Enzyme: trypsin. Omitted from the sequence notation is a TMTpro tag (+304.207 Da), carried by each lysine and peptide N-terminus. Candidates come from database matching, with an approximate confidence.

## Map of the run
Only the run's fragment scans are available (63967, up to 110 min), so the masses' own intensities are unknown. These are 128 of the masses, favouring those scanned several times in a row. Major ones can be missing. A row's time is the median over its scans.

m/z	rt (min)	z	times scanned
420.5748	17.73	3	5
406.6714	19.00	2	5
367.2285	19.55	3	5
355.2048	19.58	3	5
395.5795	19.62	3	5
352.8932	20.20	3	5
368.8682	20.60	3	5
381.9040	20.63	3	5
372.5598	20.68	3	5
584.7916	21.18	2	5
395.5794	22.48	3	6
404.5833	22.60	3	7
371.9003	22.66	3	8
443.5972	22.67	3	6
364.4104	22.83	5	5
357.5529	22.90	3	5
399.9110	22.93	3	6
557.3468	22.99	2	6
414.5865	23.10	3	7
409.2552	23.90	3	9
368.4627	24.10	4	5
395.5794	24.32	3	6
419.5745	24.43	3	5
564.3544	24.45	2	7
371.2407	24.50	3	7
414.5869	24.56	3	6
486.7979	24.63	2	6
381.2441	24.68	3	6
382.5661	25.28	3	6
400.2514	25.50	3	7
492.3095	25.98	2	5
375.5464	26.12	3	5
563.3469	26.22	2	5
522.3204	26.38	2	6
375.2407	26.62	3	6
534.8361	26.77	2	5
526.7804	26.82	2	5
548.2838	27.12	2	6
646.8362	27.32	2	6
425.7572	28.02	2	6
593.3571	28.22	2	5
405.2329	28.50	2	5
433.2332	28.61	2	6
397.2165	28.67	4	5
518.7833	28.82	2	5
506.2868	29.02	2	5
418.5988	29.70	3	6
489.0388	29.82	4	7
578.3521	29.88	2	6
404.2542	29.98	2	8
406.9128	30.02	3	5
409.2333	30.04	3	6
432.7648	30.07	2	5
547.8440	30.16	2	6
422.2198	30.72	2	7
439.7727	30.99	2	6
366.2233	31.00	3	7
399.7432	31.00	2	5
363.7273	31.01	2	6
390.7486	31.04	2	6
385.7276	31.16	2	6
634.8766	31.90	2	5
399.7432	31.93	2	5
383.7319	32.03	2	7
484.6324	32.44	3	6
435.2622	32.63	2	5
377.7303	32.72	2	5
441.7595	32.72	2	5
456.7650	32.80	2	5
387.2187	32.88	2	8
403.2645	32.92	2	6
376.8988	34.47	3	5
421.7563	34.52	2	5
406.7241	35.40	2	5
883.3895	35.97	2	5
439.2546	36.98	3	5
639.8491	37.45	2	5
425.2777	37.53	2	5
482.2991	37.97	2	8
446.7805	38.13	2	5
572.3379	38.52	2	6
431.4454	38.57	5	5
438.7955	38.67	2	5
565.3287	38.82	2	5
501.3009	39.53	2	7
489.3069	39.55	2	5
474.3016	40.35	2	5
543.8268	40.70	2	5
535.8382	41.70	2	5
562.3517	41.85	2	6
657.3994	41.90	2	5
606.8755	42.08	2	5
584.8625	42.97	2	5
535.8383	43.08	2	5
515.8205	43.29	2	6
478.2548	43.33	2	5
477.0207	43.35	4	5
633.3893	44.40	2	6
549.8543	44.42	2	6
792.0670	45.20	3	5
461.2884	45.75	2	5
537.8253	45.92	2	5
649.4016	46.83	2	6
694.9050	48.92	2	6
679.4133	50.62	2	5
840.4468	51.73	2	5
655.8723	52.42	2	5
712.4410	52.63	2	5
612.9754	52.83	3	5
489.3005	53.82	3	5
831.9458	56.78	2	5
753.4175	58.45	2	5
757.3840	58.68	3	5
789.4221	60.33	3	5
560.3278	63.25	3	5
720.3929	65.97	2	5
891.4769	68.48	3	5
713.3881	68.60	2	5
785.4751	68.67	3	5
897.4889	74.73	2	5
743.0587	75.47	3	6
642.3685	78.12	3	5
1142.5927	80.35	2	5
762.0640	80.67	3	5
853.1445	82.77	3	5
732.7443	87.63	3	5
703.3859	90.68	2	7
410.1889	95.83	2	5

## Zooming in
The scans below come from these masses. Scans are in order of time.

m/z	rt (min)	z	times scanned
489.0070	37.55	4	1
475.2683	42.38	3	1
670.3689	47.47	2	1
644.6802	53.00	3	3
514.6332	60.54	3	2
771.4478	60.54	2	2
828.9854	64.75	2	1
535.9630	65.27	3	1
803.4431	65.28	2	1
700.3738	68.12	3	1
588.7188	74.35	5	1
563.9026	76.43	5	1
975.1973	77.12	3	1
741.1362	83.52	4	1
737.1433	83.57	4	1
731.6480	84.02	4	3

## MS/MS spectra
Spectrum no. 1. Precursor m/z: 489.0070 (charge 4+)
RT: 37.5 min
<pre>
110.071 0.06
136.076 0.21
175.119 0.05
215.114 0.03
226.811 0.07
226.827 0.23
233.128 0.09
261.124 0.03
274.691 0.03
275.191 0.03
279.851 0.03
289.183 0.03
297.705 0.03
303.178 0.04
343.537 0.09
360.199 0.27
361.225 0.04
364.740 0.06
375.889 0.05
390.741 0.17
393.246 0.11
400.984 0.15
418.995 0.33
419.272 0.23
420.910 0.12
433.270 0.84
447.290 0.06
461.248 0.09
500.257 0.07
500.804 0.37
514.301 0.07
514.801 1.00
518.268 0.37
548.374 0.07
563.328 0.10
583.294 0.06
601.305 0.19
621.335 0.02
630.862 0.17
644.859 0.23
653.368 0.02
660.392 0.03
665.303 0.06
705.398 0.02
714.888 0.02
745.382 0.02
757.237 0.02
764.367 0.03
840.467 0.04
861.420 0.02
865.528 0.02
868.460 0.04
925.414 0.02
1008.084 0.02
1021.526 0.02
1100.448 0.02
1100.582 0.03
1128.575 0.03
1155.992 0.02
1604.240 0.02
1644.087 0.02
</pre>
Ions assigned: {"514.80": "b6^2", "433.27": "b5^2", "518.27": "y6", "360.20": "y4", "644.86": "b8^2", "136.08": "immonium Y", "601.31": "y7-CH4SO", "563.33": "b7^2", "461.25": "y5", "233.13": "int. YP-CO", "343.54": "b6^3", "500.26": "y6-H2O", "364.74": "b4^2", "110.07": "immonium H", "665.30": "y7", "375.89": "b7^3", "175.12": "y1", "303.18": "y3", "215.11": "y2-NH3", "764.37": "y8-CH4SO", "261.12": "int. YP", "289.18": "b5^3", "865.53": "b5", "861.42": "y9-CH4SO", "925.41": "y9"}
Candidate: GRPLHYPYM[+15.9949]GTGAGR
Confidence in the match: 0.99
Close rivals: none

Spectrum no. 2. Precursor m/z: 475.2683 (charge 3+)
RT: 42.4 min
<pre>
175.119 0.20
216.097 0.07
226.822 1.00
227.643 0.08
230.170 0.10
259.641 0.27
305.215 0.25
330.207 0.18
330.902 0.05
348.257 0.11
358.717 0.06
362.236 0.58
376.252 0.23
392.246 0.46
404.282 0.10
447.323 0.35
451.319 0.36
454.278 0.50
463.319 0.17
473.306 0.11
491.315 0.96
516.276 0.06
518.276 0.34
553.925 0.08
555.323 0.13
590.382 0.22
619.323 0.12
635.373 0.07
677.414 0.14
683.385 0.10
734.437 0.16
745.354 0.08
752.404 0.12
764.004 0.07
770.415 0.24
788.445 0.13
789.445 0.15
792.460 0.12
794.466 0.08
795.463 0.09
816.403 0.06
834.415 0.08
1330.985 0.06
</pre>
Ions assigned: {"491.32": "b2", "454.28": "y4-CH4SO", "392.25": "b1", "518.28": "y4", "259.64": "y4^2", "305.22": "intact tag", "770.42": "y8-CH4SO", "590.38": "b3", "175.12": "y1", "463.32": "a2", "734.44": "b5", "677.41": "b4", "555.32": "y5-CH4SO", "619.32": "y5", "473.31": "b2-H2O", "683.39": "y7-CH4SO", "834.42": "y8", "227.64": "y4-CH4SO^2", "216.10": "int. SGA", "816.40": "y8-H2O"}
Candidate: SVVSGATPVM[+15.9949]R
Confidence in the match: 0.99
Close rivals: none

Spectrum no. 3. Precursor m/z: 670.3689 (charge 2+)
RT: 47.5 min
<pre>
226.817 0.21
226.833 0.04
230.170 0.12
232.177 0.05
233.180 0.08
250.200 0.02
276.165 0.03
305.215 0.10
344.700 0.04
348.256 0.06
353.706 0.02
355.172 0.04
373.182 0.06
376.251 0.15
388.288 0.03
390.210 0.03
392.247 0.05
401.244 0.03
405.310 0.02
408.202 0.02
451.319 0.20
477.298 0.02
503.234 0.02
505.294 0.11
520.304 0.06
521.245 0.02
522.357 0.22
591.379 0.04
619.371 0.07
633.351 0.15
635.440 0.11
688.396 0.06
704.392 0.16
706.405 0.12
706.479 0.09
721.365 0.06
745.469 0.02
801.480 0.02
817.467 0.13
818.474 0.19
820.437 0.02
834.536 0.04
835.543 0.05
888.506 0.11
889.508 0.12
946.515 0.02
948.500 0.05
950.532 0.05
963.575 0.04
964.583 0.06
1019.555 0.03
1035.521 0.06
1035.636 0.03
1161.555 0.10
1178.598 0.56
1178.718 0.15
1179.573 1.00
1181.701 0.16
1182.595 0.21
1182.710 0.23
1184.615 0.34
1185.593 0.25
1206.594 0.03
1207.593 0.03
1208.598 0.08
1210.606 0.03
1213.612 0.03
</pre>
Ions assigned: {"706.41": "b4", "305.22": "intact tag", "619.37": "b3", "520.30": "b2", "721.37": "y6", "373.18": "y3-NH3", "688.40": "b4-H2O", "392.25": "b1", "948.50": "y8", "950.53": "b6", "591.38": "a3", "390.21": "y3", "276.17": "y2", "801.48": "b5-H2O", "820.44": "y7", "521.25": "y4", "503.23": "y4-H2O"}
Candidate: SQVSIMNTR
Confidence in the match: 0.45
Close rivals: SQVSLMNTR, 0.45

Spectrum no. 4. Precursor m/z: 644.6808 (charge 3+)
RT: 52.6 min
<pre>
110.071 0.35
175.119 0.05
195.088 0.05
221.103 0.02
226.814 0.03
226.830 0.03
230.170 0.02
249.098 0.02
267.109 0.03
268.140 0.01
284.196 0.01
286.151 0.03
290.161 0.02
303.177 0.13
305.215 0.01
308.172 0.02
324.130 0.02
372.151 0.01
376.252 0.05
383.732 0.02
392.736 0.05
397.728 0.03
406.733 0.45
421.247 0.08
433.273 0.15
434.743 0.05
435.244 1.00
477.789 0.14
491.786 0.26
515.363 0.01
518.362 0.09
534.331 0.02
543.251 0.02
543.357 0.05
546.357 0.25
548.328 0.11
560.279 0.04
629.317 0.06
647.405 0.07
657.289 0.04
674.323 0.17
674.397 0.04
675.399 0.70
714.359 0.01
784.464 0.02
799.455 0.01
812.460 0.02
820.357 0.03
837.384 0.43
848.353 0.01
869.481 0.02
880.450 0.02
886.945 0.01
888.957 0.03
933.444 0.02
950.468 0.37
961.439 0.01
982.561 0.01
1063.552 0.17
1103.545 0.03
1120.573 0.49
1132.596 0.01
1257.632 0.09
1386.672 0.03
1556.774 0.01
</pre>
Ions assigned: {"435.24": "b6^2", "675.40": "b4", "1120.57": "y9", "406.73": "b5^2", "837.38": "y6", "950.47": "y7", "110.07": "immonium H", "491.79": "b7^2", "546.36": "b3", "1063.55": "y8", "674.32": "y5", "433.27": "b2", "303.18": "y2", "548.33": "b8^2", "1257.63": "y10", "518.36": "a3", "647.41": "a4", "629.32": "y10^2", "175.12": "y1", "195.09": "int. HG", "376.25": "b1", "560.28": "y4", "657.29": "y5-NH3", "267.11": "int. EH", "1386.67": "y11", "820.36": "y6-NH3", "397.73": "b5-H2O^2", "1103.55": "y9-NH3", "286.15": "y2-NH3", "324.13": "int. EHG", "308.17": "int. HGL", "869.48": "b6", "812.46": "b5", "249.10": "int. EH-H2O", "543.25": "y4-NH3", "933.44": "y7-NH3", "784.46": "a5", "372.15": "int. NQE", "1556.77": "y13", "305.22": "intact tag", "284.20": "int. GLL", "982.56": "b7"}
Candidate: AGIEHGLLYNQEQR
Confidence in the match: 0.99
Close rivals: none

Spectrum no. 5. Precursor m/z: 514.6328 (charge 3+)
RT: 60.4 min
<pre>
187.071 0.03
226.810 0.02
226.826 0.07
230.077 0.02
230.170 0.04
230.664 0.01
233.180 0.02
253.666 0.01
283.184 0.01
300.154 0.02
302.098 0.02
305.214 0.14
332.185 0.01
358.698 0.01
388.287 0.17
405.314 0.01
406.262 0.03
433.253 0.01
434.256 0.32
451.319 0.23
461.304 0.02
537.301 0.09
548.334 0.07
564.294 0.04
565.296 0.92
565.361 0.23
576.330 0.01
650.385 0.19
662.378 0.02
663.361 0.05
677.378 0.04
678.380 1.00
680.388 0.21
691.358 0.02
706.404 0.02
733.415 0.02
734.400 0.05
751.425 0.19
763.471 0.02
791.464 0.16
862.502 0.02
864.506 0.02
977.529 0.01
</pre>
Ions assigned: {"678.38": "b3", "565.30": "b2", "434.26": "b1", "565.36": "y2", "451.32": "y1", "680.39": "y3", "650.39": "a3", "751.43": "y4", "791.46": "b4", "305.21": "intact tag", "537.30": "a2", "548.33": "y2-NH3", "663.36": "y3-NH3", "734.40": "y4-NH3", "187.07": "int. AD", "406.26": "a1", "864.51": "y5", "662.38": "y3-H2O", "733.42": "y4-H2O", "300.15": "int. IAD", "862.50": "b5", "230.08": "int. DN", "763.47": "a4", "332.19": "y3-NH3^2", "977.53": "b6", "283.18": "y2^2"}
Candidate: EMIIADNK
Confidence in the match: 0.99
Close rivals: none

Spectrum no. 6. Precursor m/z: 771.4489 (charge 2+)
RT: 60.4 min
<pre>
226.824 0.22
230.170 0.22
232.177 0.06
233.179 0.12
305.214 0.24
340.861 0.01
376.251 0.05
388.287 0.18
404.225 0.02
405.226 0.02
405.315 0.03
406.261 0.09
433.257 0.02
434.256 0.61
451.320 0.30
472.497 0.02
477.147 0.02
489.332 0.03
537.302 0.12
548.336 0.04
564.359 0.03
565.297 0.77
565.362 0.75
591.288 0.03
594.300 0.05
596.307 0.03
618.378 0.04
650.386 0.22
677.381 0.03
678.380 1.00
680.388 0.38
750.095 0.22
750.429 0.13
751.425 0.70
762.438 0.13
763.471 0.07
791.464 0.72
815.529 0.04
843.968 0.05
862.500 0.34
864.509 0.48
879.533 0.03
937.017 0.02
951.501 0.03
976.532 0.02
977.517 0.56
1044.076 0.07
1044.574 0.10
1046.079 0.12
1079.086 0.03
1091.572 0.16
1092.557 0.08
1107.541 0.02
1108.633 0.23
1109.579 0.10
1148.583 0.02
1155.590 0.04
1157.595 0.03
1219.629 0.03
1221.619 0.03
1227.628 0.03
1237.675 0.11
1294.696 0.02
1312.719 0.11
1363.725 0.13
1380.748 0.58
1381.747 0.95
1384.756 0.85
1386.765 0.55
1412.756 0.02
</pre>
Same neutral mass as scan 5, in a different charge state and at about the same time. The peaks in common include scan 5's b3, b4, b5, y1, y2, y3, y4 and y5.
Ions assigned: {"678.38": "b3", "565.30": "b2", "565.36": "y2", "791.46": "b4", "751.43": "y4", "434.26": "b1", "864.51": "y5", "680.39": "y3", "862.50": "b5", "451.32": "y1", "305.21": "intact tag", "1108.63": "y7", "650.39": "a3", "1091.57": "b7", "762.44": "prec-H2O^2", "537.30": "a2", "406.26": "a1", "763.47": "a4", "548.34": "y2-NH3"}
Candidate: EMIIADNK
Confidence in the match: 0.99
Close rivals: none

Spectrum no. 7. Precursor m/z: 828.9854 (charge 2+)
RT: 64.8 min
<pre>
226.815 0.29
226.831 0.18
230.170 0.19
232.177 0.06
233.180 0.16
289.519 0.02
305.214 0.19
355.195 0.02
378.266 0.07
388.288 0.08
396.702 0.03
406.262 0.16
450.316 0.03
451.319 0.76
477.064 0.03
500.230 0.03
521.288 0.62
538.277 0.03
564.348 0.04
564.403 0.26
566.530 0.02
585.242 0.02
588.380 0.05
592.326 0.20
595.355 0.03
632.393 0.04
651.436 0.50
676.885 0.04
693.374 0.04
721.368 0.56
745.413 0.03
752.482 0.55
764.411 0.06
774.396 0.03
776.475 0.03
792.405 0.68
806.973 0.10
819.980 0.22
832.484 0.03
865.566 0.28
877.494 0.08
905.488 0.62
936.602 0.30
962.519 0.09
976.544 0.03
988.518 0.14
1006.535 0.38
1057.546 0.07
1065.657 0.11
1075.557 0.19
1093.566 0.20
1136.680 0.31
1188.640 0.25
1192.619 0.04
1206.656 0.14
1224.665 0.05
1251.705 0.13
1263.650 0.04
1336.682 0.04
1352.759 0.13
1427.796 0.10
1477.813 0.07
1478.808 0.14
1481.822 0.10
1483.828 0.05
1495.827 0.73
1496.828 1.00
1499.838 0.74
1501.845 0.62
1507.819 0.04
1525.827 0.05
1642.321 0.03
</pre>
Ions assigned: {"451.32": "y1", "792.41": "b5", "905.49": "b6", "521.29": "b2", "721.37": "b4", "752.48": "y4", "651.44": "y3", "1006.54": "b7", "1136.68": "y8", "936.60": "y6", "865.57": "y5", "564.40": "y2", "1188.64": "b9-H2O", "819.98": "prec-H2O^2", "1093.57": "b8", "592.33": "b3", "1075.56": "b8-H2O", "305.21": "intact tag", "406.26": "b1", "988.52": "b7-H2O", "1206.66": "b9", "1251.71": "y9", "877.49": "a6", "378.27": "a1", "764.41": "a5", "693.37": "a4", "774.40": "b5-H2O"}
Candidate: TDAEALTSLK
Confidence in the match: 0.99
Close rivals: none

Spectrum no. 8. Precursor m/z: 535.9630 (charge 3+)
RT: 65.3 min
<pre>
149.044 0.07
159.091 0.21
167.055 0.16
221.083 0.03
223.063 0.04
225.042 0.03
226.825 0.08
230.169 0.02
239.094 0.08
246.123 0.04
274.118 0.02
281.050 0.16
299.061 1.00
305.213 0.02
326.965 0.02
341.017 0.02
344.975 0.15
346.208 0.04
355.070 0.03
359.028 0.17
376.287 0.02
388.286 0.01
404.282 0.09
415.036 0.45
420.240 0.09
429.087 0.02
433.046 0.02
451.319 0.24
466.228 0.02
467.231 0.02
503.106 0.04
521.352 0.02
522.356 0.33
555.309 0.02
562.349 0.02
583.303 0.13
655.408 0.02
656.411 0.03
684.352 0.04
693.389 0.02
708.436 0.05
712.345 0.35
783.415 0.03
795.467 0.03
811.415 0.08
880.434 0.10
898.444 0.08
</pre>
Ions assigned: {"712.35": "b3", "522.36": "y2", "451.32": "y1", "159.09": "immonium W", "583.30": "b2", "880.43": "b5-H2O", "420.24": "b1", "898.44": "b5", "811.42": "b4", "708.44": "y3", "684.35": "a3", "346.21": "y3-NH3^2", "795.47": "y4", "783.42": "a4", "305.21": "intact tag", "555.31": "a2"}
Candidate: DYEVSWAK
Confidence in the match: 0.99
Close rivals: none

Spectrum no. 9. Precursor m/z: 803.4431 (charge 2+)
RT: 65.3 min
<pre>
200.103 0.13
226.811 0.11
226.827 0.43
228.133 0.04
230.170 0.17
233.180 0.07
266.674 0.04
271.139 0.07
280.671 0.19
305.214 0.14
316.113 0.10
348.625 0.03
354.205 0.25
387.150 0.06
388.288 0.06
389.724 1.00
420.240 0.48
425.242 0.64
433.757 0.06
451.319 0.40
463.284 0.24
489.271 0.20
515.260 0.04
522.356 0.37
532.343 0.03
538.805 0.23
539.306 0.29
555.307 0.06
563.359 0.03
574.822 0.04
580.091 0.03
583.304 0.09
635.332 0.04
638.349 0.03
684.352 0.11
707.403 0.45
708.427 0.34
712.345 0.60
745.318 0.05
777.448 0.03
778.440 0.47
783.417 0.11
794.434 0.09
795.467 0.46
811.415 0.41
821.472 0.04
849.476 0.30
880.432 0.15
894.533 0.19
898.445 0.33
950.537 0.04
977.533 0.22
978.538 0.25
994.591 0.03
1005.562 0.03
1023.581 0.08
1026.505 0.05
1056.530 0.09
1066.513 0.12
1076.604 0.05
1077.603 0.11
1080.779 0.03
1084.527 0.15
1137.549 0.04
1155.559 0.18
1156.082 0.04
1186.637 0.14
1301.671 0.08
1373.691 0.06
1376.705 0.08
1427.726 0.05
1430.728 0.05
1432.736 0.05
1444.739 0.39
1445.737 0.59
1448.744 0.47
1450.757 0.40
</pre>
Same neutral mass as scan 8, in a different charge state and at about the same time. Recurring here: that scan's b1, b2, b3, b4, b5, y1, y2 and y4.
Ions assigned: {"389.72": "y4-NH3^2", "712.35": "b3", "420.24": "b1", "778.44": "y4-NH3", "795.47": "y4", "811.42": "b4", "451.32": "y1", "522.36": "y2", "898.45": "b5", "894.53": "y5", "1155.56": "b7", "1084.53": "b6", "880.43": "b5-H2O", "305.21": "intact tag", "1186.64": "y7", "1066.51": "b6-H2O", "684.35": "a3", "783.42": "a4", "794.43": "prec-H2O^2", "583.30": "b2", "1056.53": "a6", "1023.58": "y6", "555.31": "a2", "1137.55": "b7-H2O", "777.45": "y4-H2O", "1005.56": "y6-H2O"}
Candidate: DYEVSWAK
Confidence in the match: 0.99
Close rivals: none

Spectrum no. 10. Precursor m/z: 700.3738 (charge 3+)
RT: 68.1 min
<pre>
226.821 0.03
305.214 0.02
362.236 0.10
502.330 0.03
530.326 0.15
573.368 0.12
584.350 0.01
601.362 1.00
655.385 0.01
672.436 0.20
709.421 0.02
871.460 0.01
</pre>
Ions assigned: {"709.42": "b4", "305.21": "intact tag", "655.39": "y6", "584.35": "y5", "871.46": "y8"}
Candidate: YIAGVGAEYTDAPALQR
Confidence in the match: 0.90
Close rivals: none

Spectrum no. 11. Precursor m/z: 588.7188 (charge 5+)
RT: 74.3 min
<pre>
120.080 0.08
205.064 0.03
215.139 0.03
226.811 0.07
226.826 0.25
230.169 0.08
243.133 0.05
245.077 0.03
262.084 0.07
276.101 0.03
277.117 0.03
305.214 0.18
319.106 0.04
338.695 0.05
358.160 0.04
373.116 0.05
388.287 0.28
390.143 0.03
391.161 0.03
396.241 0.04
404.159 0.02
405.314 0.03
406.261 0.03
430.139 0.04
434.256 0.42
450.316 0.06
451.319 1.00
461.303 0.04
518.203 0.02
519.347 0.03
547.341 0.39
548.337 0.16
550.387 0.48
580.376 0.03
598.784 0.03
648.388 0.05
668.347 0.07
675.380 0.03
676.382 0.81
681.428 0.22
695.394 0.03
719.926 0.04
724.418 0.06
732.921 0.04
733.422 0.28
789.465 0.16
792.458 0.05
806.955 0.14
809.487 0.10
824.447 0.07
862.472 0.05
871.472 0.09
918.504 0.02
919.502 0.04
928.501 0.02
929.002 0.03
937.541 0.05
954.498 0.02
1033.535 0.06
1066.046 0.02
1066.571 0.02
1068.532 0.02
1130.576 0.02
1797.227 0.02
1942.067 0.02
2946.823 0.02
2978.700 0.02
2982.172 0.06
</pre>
Ions assigned: {"451.32": "y1", "676.38": "b3", "550.39": "y2", "434.26": "b1", "547.34": "b2", "733.42": "b7^2", "681.43": "y3", "305.21": "intact tag", "789.47": "b4", "548.34": "int. DK", "806.96": "b8^2", "809.49": "y4", "871.47": "b9^2", "120.08": "immonium F", "824.45": "int. EDKF", "262.08": "int. NM[+15.9949]", "724.42": "b7-H2O^2", "1033.54": "b6", "792.46": "y4-NH3", "243.13": "int. IE", "937.54": "y6", "862.47": "b9-H2O^2", "648.39": "a3", "358.16": "int. LED", "319.11": "int. NM[+15.9949]G", "215.14": "int. IE-CO", "205.06": "int. M[+15.9949]G", "391.16": "int. FEN", "277.12": "int. FE", "406.26": "a1", "245.08": "int. ED", "580.38": "int. KF", "929.00": "b10^2 iso1", "519.35": "a2", "276.10": "int. M[+15.9949]GA", "390.14": "int. NM[+15.9949]GA", "918.50": "b5", "404.16": "int. M[+15.9949]GAQ", "1066.05": "b13^2", "928.50": "b10^2"}
Candidate: EIELEDKFENM[+15.9949]GAQMVK
Confidence in the match: 0.99
Close rivals: none

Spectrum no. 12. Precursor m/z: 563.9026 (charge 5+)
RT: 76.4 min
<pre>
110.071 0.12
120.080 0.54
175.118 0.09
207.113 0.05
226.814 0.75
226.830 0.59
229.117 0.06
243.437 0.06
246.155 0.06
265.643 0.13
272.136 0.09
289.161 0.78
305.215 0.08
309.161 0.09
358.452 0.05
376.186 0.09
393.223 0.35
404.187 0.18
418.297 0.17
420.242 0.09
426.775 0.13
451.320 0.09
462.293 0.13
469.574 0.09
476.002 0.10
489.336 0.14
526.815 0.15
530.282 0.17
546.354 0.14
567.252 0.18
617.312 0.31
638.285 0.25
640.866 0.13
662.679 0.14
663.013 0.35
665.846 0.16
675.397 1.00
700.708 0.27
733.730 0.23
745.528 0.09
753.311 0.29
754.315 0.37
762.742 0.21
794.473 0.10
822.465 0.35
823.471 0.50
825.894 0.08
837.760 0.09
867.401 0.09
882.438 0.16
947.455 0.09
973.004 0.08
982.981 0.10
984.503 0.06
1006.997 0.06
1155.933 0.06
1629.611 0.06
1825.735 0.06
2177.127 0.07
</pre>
Ions assigned: {"120.08": "immonium F", "663.01": "b11^3", "393.22": "y3", "617.31": "y5", "700.71": "b12^3", "733.73": "b13^3", "762.74": "b14^3", "530.28": "y4", "882.44": "y14^2", "526.82": "b4^2", "640.87": "b6^2", "265.64": "y4^2", "426.78": "b2^2", "462.29": "b3^2", "110.07": "immonium H", "309.16": "y5^2", "420.24": "b1", "469.57": "y11^3", "175.12": "y1", "825.89": "y13^2", "305.22": "intact tag", "246.16": "y2"}
Candidate: N[+0.9840]KAELDEYREELVSHFAR
Confidence in the match: 0.99
Close rivals: none

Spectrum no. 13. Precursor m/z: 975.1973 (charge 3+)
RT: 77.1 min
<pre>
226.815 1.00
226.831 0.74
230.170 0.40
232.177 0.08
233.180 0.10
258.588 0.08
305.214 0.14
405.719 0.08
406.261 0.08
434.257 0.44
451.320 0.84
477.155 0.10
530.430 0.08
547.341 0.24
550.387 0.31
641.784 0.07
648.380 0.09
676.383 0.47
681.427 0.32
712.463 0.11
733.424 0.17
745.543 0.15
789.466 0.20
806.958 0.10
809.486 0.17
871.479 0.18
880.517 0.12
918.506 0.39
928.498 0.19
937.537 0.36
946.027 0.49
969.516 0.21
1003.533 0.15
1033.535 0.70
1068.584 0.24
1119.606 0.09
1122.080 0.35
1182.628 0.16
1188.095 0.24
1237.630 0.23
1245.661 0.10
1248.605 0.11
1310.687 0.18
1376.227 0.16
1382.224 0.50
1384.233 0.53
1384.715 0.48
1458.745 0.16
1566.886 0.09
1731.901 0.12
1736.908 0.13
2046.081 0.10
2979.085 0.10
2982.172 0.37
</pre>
Relative to scan 11, the neutral mass is about 15.99 Da lighter. Recurring here: scan 11's b8^2, b9^2, b10^2, y1, y2, y3, y4 and y6.
Ions assigned: {"451.32": "y1", "1033.54": "b6", "946.03": "y11^2", "676.38": "b3", "434.26": "b1", "918.51": "b5", "937.54": "y6", "1122.08": "b14^2", "681.43": "y3", "550.39": "y2", "547.34": "b2", "1068.58": "y7", "969.52": "prec-NH3^3", "789.47": "b4", "928.50": "b10^2", "871.48": "b9^2", "733.42": "b7^2", "809.49": "y4", "1182.63": "y8", "1458.75": "y10", "1003.53": "y12^2", "305.21": "intact tag", "880.52": "y5", "806.96": "b8^2", "1245.66": "y16^2", "406.26": "a1"}
Candidate: EIELEDKFENMGAQMVK
Confidence in the match: 0.99
Close rivals: none

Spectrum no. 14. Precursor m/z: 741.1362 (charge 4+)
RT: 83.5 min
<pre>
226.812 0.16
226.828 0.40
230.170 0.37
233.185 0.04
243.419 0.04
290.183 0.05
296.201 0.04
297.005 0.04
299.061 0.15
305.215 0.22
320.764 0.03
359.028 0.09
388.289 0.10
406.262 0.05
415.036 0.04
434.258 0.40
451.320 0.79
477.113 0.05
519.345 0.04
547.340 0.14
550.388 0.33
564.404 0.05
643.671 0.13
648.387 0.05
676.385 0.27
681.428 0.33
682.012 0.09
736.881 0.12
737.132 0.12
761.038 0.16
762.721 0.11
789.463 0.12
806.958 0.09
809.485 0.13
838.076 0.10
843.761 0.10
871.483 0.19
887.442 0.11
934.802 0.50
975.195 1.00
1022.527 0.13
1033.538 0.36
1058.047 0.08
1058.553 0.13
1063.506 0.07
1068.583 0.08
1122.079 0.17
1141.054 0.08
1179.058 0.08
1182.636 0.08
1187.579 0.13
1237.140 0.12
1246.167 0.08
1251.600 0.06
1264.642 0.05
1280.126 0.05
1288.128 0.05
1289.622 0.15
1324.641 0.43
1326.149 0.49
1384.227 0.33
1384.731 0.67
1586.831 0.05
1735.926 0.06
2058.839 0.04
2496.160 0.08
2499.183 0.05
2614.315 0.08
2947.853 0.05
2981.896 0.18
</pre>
Compared with scan 13, the neutral mass is about 37.95 Da heavier. The peaks in common include that scan's b6, b8^2, y1, y2, y3, y4, y7 and y8. Shifted by that mass, divided by the ion's charge: scan 13's b14^2 to 1141.05, y12^2 to 1022.53, y16^2 to 1264.64.
Ions assigned: {"451.32": "y1", "434.26": "b1", "1033.54": "b6", "550.39": "y2", "681.43": "y3", "676.39": "b3", "305.22": "intact tag", "547.34": "b2", "643.67": "y11^3", "1022.53": "y12^2", "809.49": "y4", "737.13": "prec-NH3^4 iso1", "789.46": "b4", "736.88": "prec-NH3^4", "762.72": "y14^3", "682.01": "y12^3", "806.96": "b8^2", "1068.58": "y7", "1141.05": "b14^2", "1182.64": "y8", "1264.64": "y16^2", "406.26": "a1", "648.39": "a3", "519.35": "a2"}
Candidate: EIELEDKFENMGAQMVK + a potassium ion in place of a proton (+37.956 Da) (site open)
Confidence in the match: 0.90
Close rivals: none

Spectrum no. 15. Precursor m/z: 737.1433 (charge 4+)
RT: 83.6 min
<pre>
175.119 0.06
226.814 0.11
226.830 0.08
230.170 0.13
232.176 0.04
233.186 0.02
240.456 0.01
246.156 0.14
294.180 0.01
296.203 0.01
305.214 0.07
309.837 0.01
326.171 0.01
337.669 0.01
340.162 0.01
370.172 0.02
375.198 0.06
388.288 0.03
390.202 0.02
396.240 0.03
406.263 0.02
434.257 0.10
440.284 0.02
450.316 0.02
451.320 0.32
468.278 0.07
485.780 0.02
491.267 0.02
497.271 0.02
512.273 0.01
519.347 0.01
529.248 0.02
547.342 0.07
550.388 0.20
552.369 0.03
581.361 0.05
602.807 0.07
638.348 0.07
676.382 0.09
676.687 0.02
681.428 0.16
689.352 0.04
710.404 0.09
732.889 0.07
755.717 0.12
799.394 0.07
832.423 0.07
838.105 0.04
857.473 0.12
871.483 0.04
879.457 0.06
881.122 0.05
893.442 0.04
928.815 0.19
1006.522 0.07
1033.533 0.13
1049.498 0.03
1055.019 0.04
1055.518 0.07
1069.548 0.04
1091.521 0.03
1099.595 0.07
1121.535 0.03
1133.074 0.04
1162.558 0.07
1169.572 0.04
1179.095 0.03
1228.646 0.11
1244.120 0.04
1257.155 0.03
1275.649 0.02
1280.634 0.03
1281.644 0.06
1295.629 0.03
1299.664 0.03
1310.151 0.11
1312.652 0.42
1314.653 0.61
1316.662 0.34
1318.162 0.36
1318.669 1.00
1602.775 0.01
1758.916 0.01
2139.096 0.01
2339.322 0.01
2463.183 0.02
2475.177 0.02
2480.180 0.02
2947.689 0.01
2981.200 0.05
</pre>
Ions assigned: none
Candidate: no peptide assigned

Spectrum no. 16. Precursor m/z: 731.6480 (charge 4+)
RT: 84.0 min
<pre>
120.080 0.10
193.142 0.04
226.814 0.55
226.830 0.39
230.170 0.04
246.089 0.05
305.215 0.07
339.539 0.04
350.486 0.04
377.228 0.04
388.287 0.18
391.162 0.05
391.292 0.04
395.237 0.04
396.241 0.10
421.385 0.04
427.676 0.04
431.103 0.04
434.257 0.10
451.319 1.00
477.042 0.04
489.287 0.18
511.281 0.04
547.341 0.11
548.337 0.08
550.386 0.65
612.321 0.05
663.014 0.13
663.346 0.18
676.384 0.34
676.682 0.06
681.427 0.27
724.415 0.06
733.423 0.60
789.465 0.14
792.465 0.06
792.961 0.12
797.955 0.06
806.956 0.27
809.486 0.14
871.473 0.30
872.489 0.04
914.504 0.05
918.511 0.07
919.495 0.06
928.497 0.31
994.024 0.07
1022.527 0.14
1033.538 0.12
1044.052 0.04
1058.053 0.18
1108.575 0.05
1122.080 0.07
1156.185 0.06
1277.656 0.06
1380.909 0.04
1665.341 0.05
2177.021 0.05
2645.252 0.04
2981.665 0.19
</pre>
The same neutral mass as scan 13, in a different charge state, but 7 min later. Shared peaks include that scan's b8^2, b9^2, b10^2, b14^2, y1, y2, y3 and y4.
Ions assigned: {"451.32": "y1", "550.39": "y2", "733.42": "b7^2", "676.38": "b3", "928.50": "b10^2", "871.47": "b9^2", "806.96": "b8^2", "681.43": "y3", "1058.05": "b13^2", "809.49": "y4", "789.47": "b4", "1022.53": "b12^2", "1033.54": "b6", "547.34": "b2", "434.26": "b1", "120.08": "immonium F", "548.34": "int. DK", "994.02": "b11^2", "918.51": "b5", "305.22": "intact tag", "1122.08": "b14^2", "792.47": "y4-NH3", "724.42": "b7-H2O^2", "919.50": "b10-H2O^2", "797.96": "b8-H2O^2", "246.09": "int. NM", "391.16": "int. FEN"}
Candidate: EIELEDKFENMGAQMVK
Confidence in the match: 0.99
Close rivals: none

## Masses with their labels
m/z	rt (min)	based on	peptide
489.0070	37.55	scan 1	GRPLHYPYM[+15.9949]GTGAGR
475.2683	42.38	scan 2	SVVSGATPVM[+15.9949]R
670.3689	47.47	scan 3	SQVSIMNTR (I or L uncertain)
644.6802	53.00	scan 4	AGIEHGLLYNQEQR
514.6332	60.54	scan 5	EMIIADNK
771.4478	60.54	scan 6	EMIIADNK
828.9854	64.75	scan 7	TDAEALTSLK
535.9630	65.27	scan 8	DYEVSWAK
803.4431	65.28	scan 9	DYEVSWAK
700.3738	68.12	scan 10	YIAGVGAEYTDAPALQR
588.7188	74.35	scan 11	EIELEDKFENM[+15.9949]GAQMVK
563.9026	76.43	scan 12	N[+0.9840]KAELDEYREELVSHFAR
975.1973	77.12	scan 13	EIELEDKFENMGAQMVK
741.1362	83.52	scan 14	EIELEDKFENMGAQMVK, carrying a potassium ion in place of a proton (+37.956 Da) at an undetermined site
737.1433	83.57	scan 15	no label
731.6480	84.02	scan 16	EIELEDKFENMGAQMVK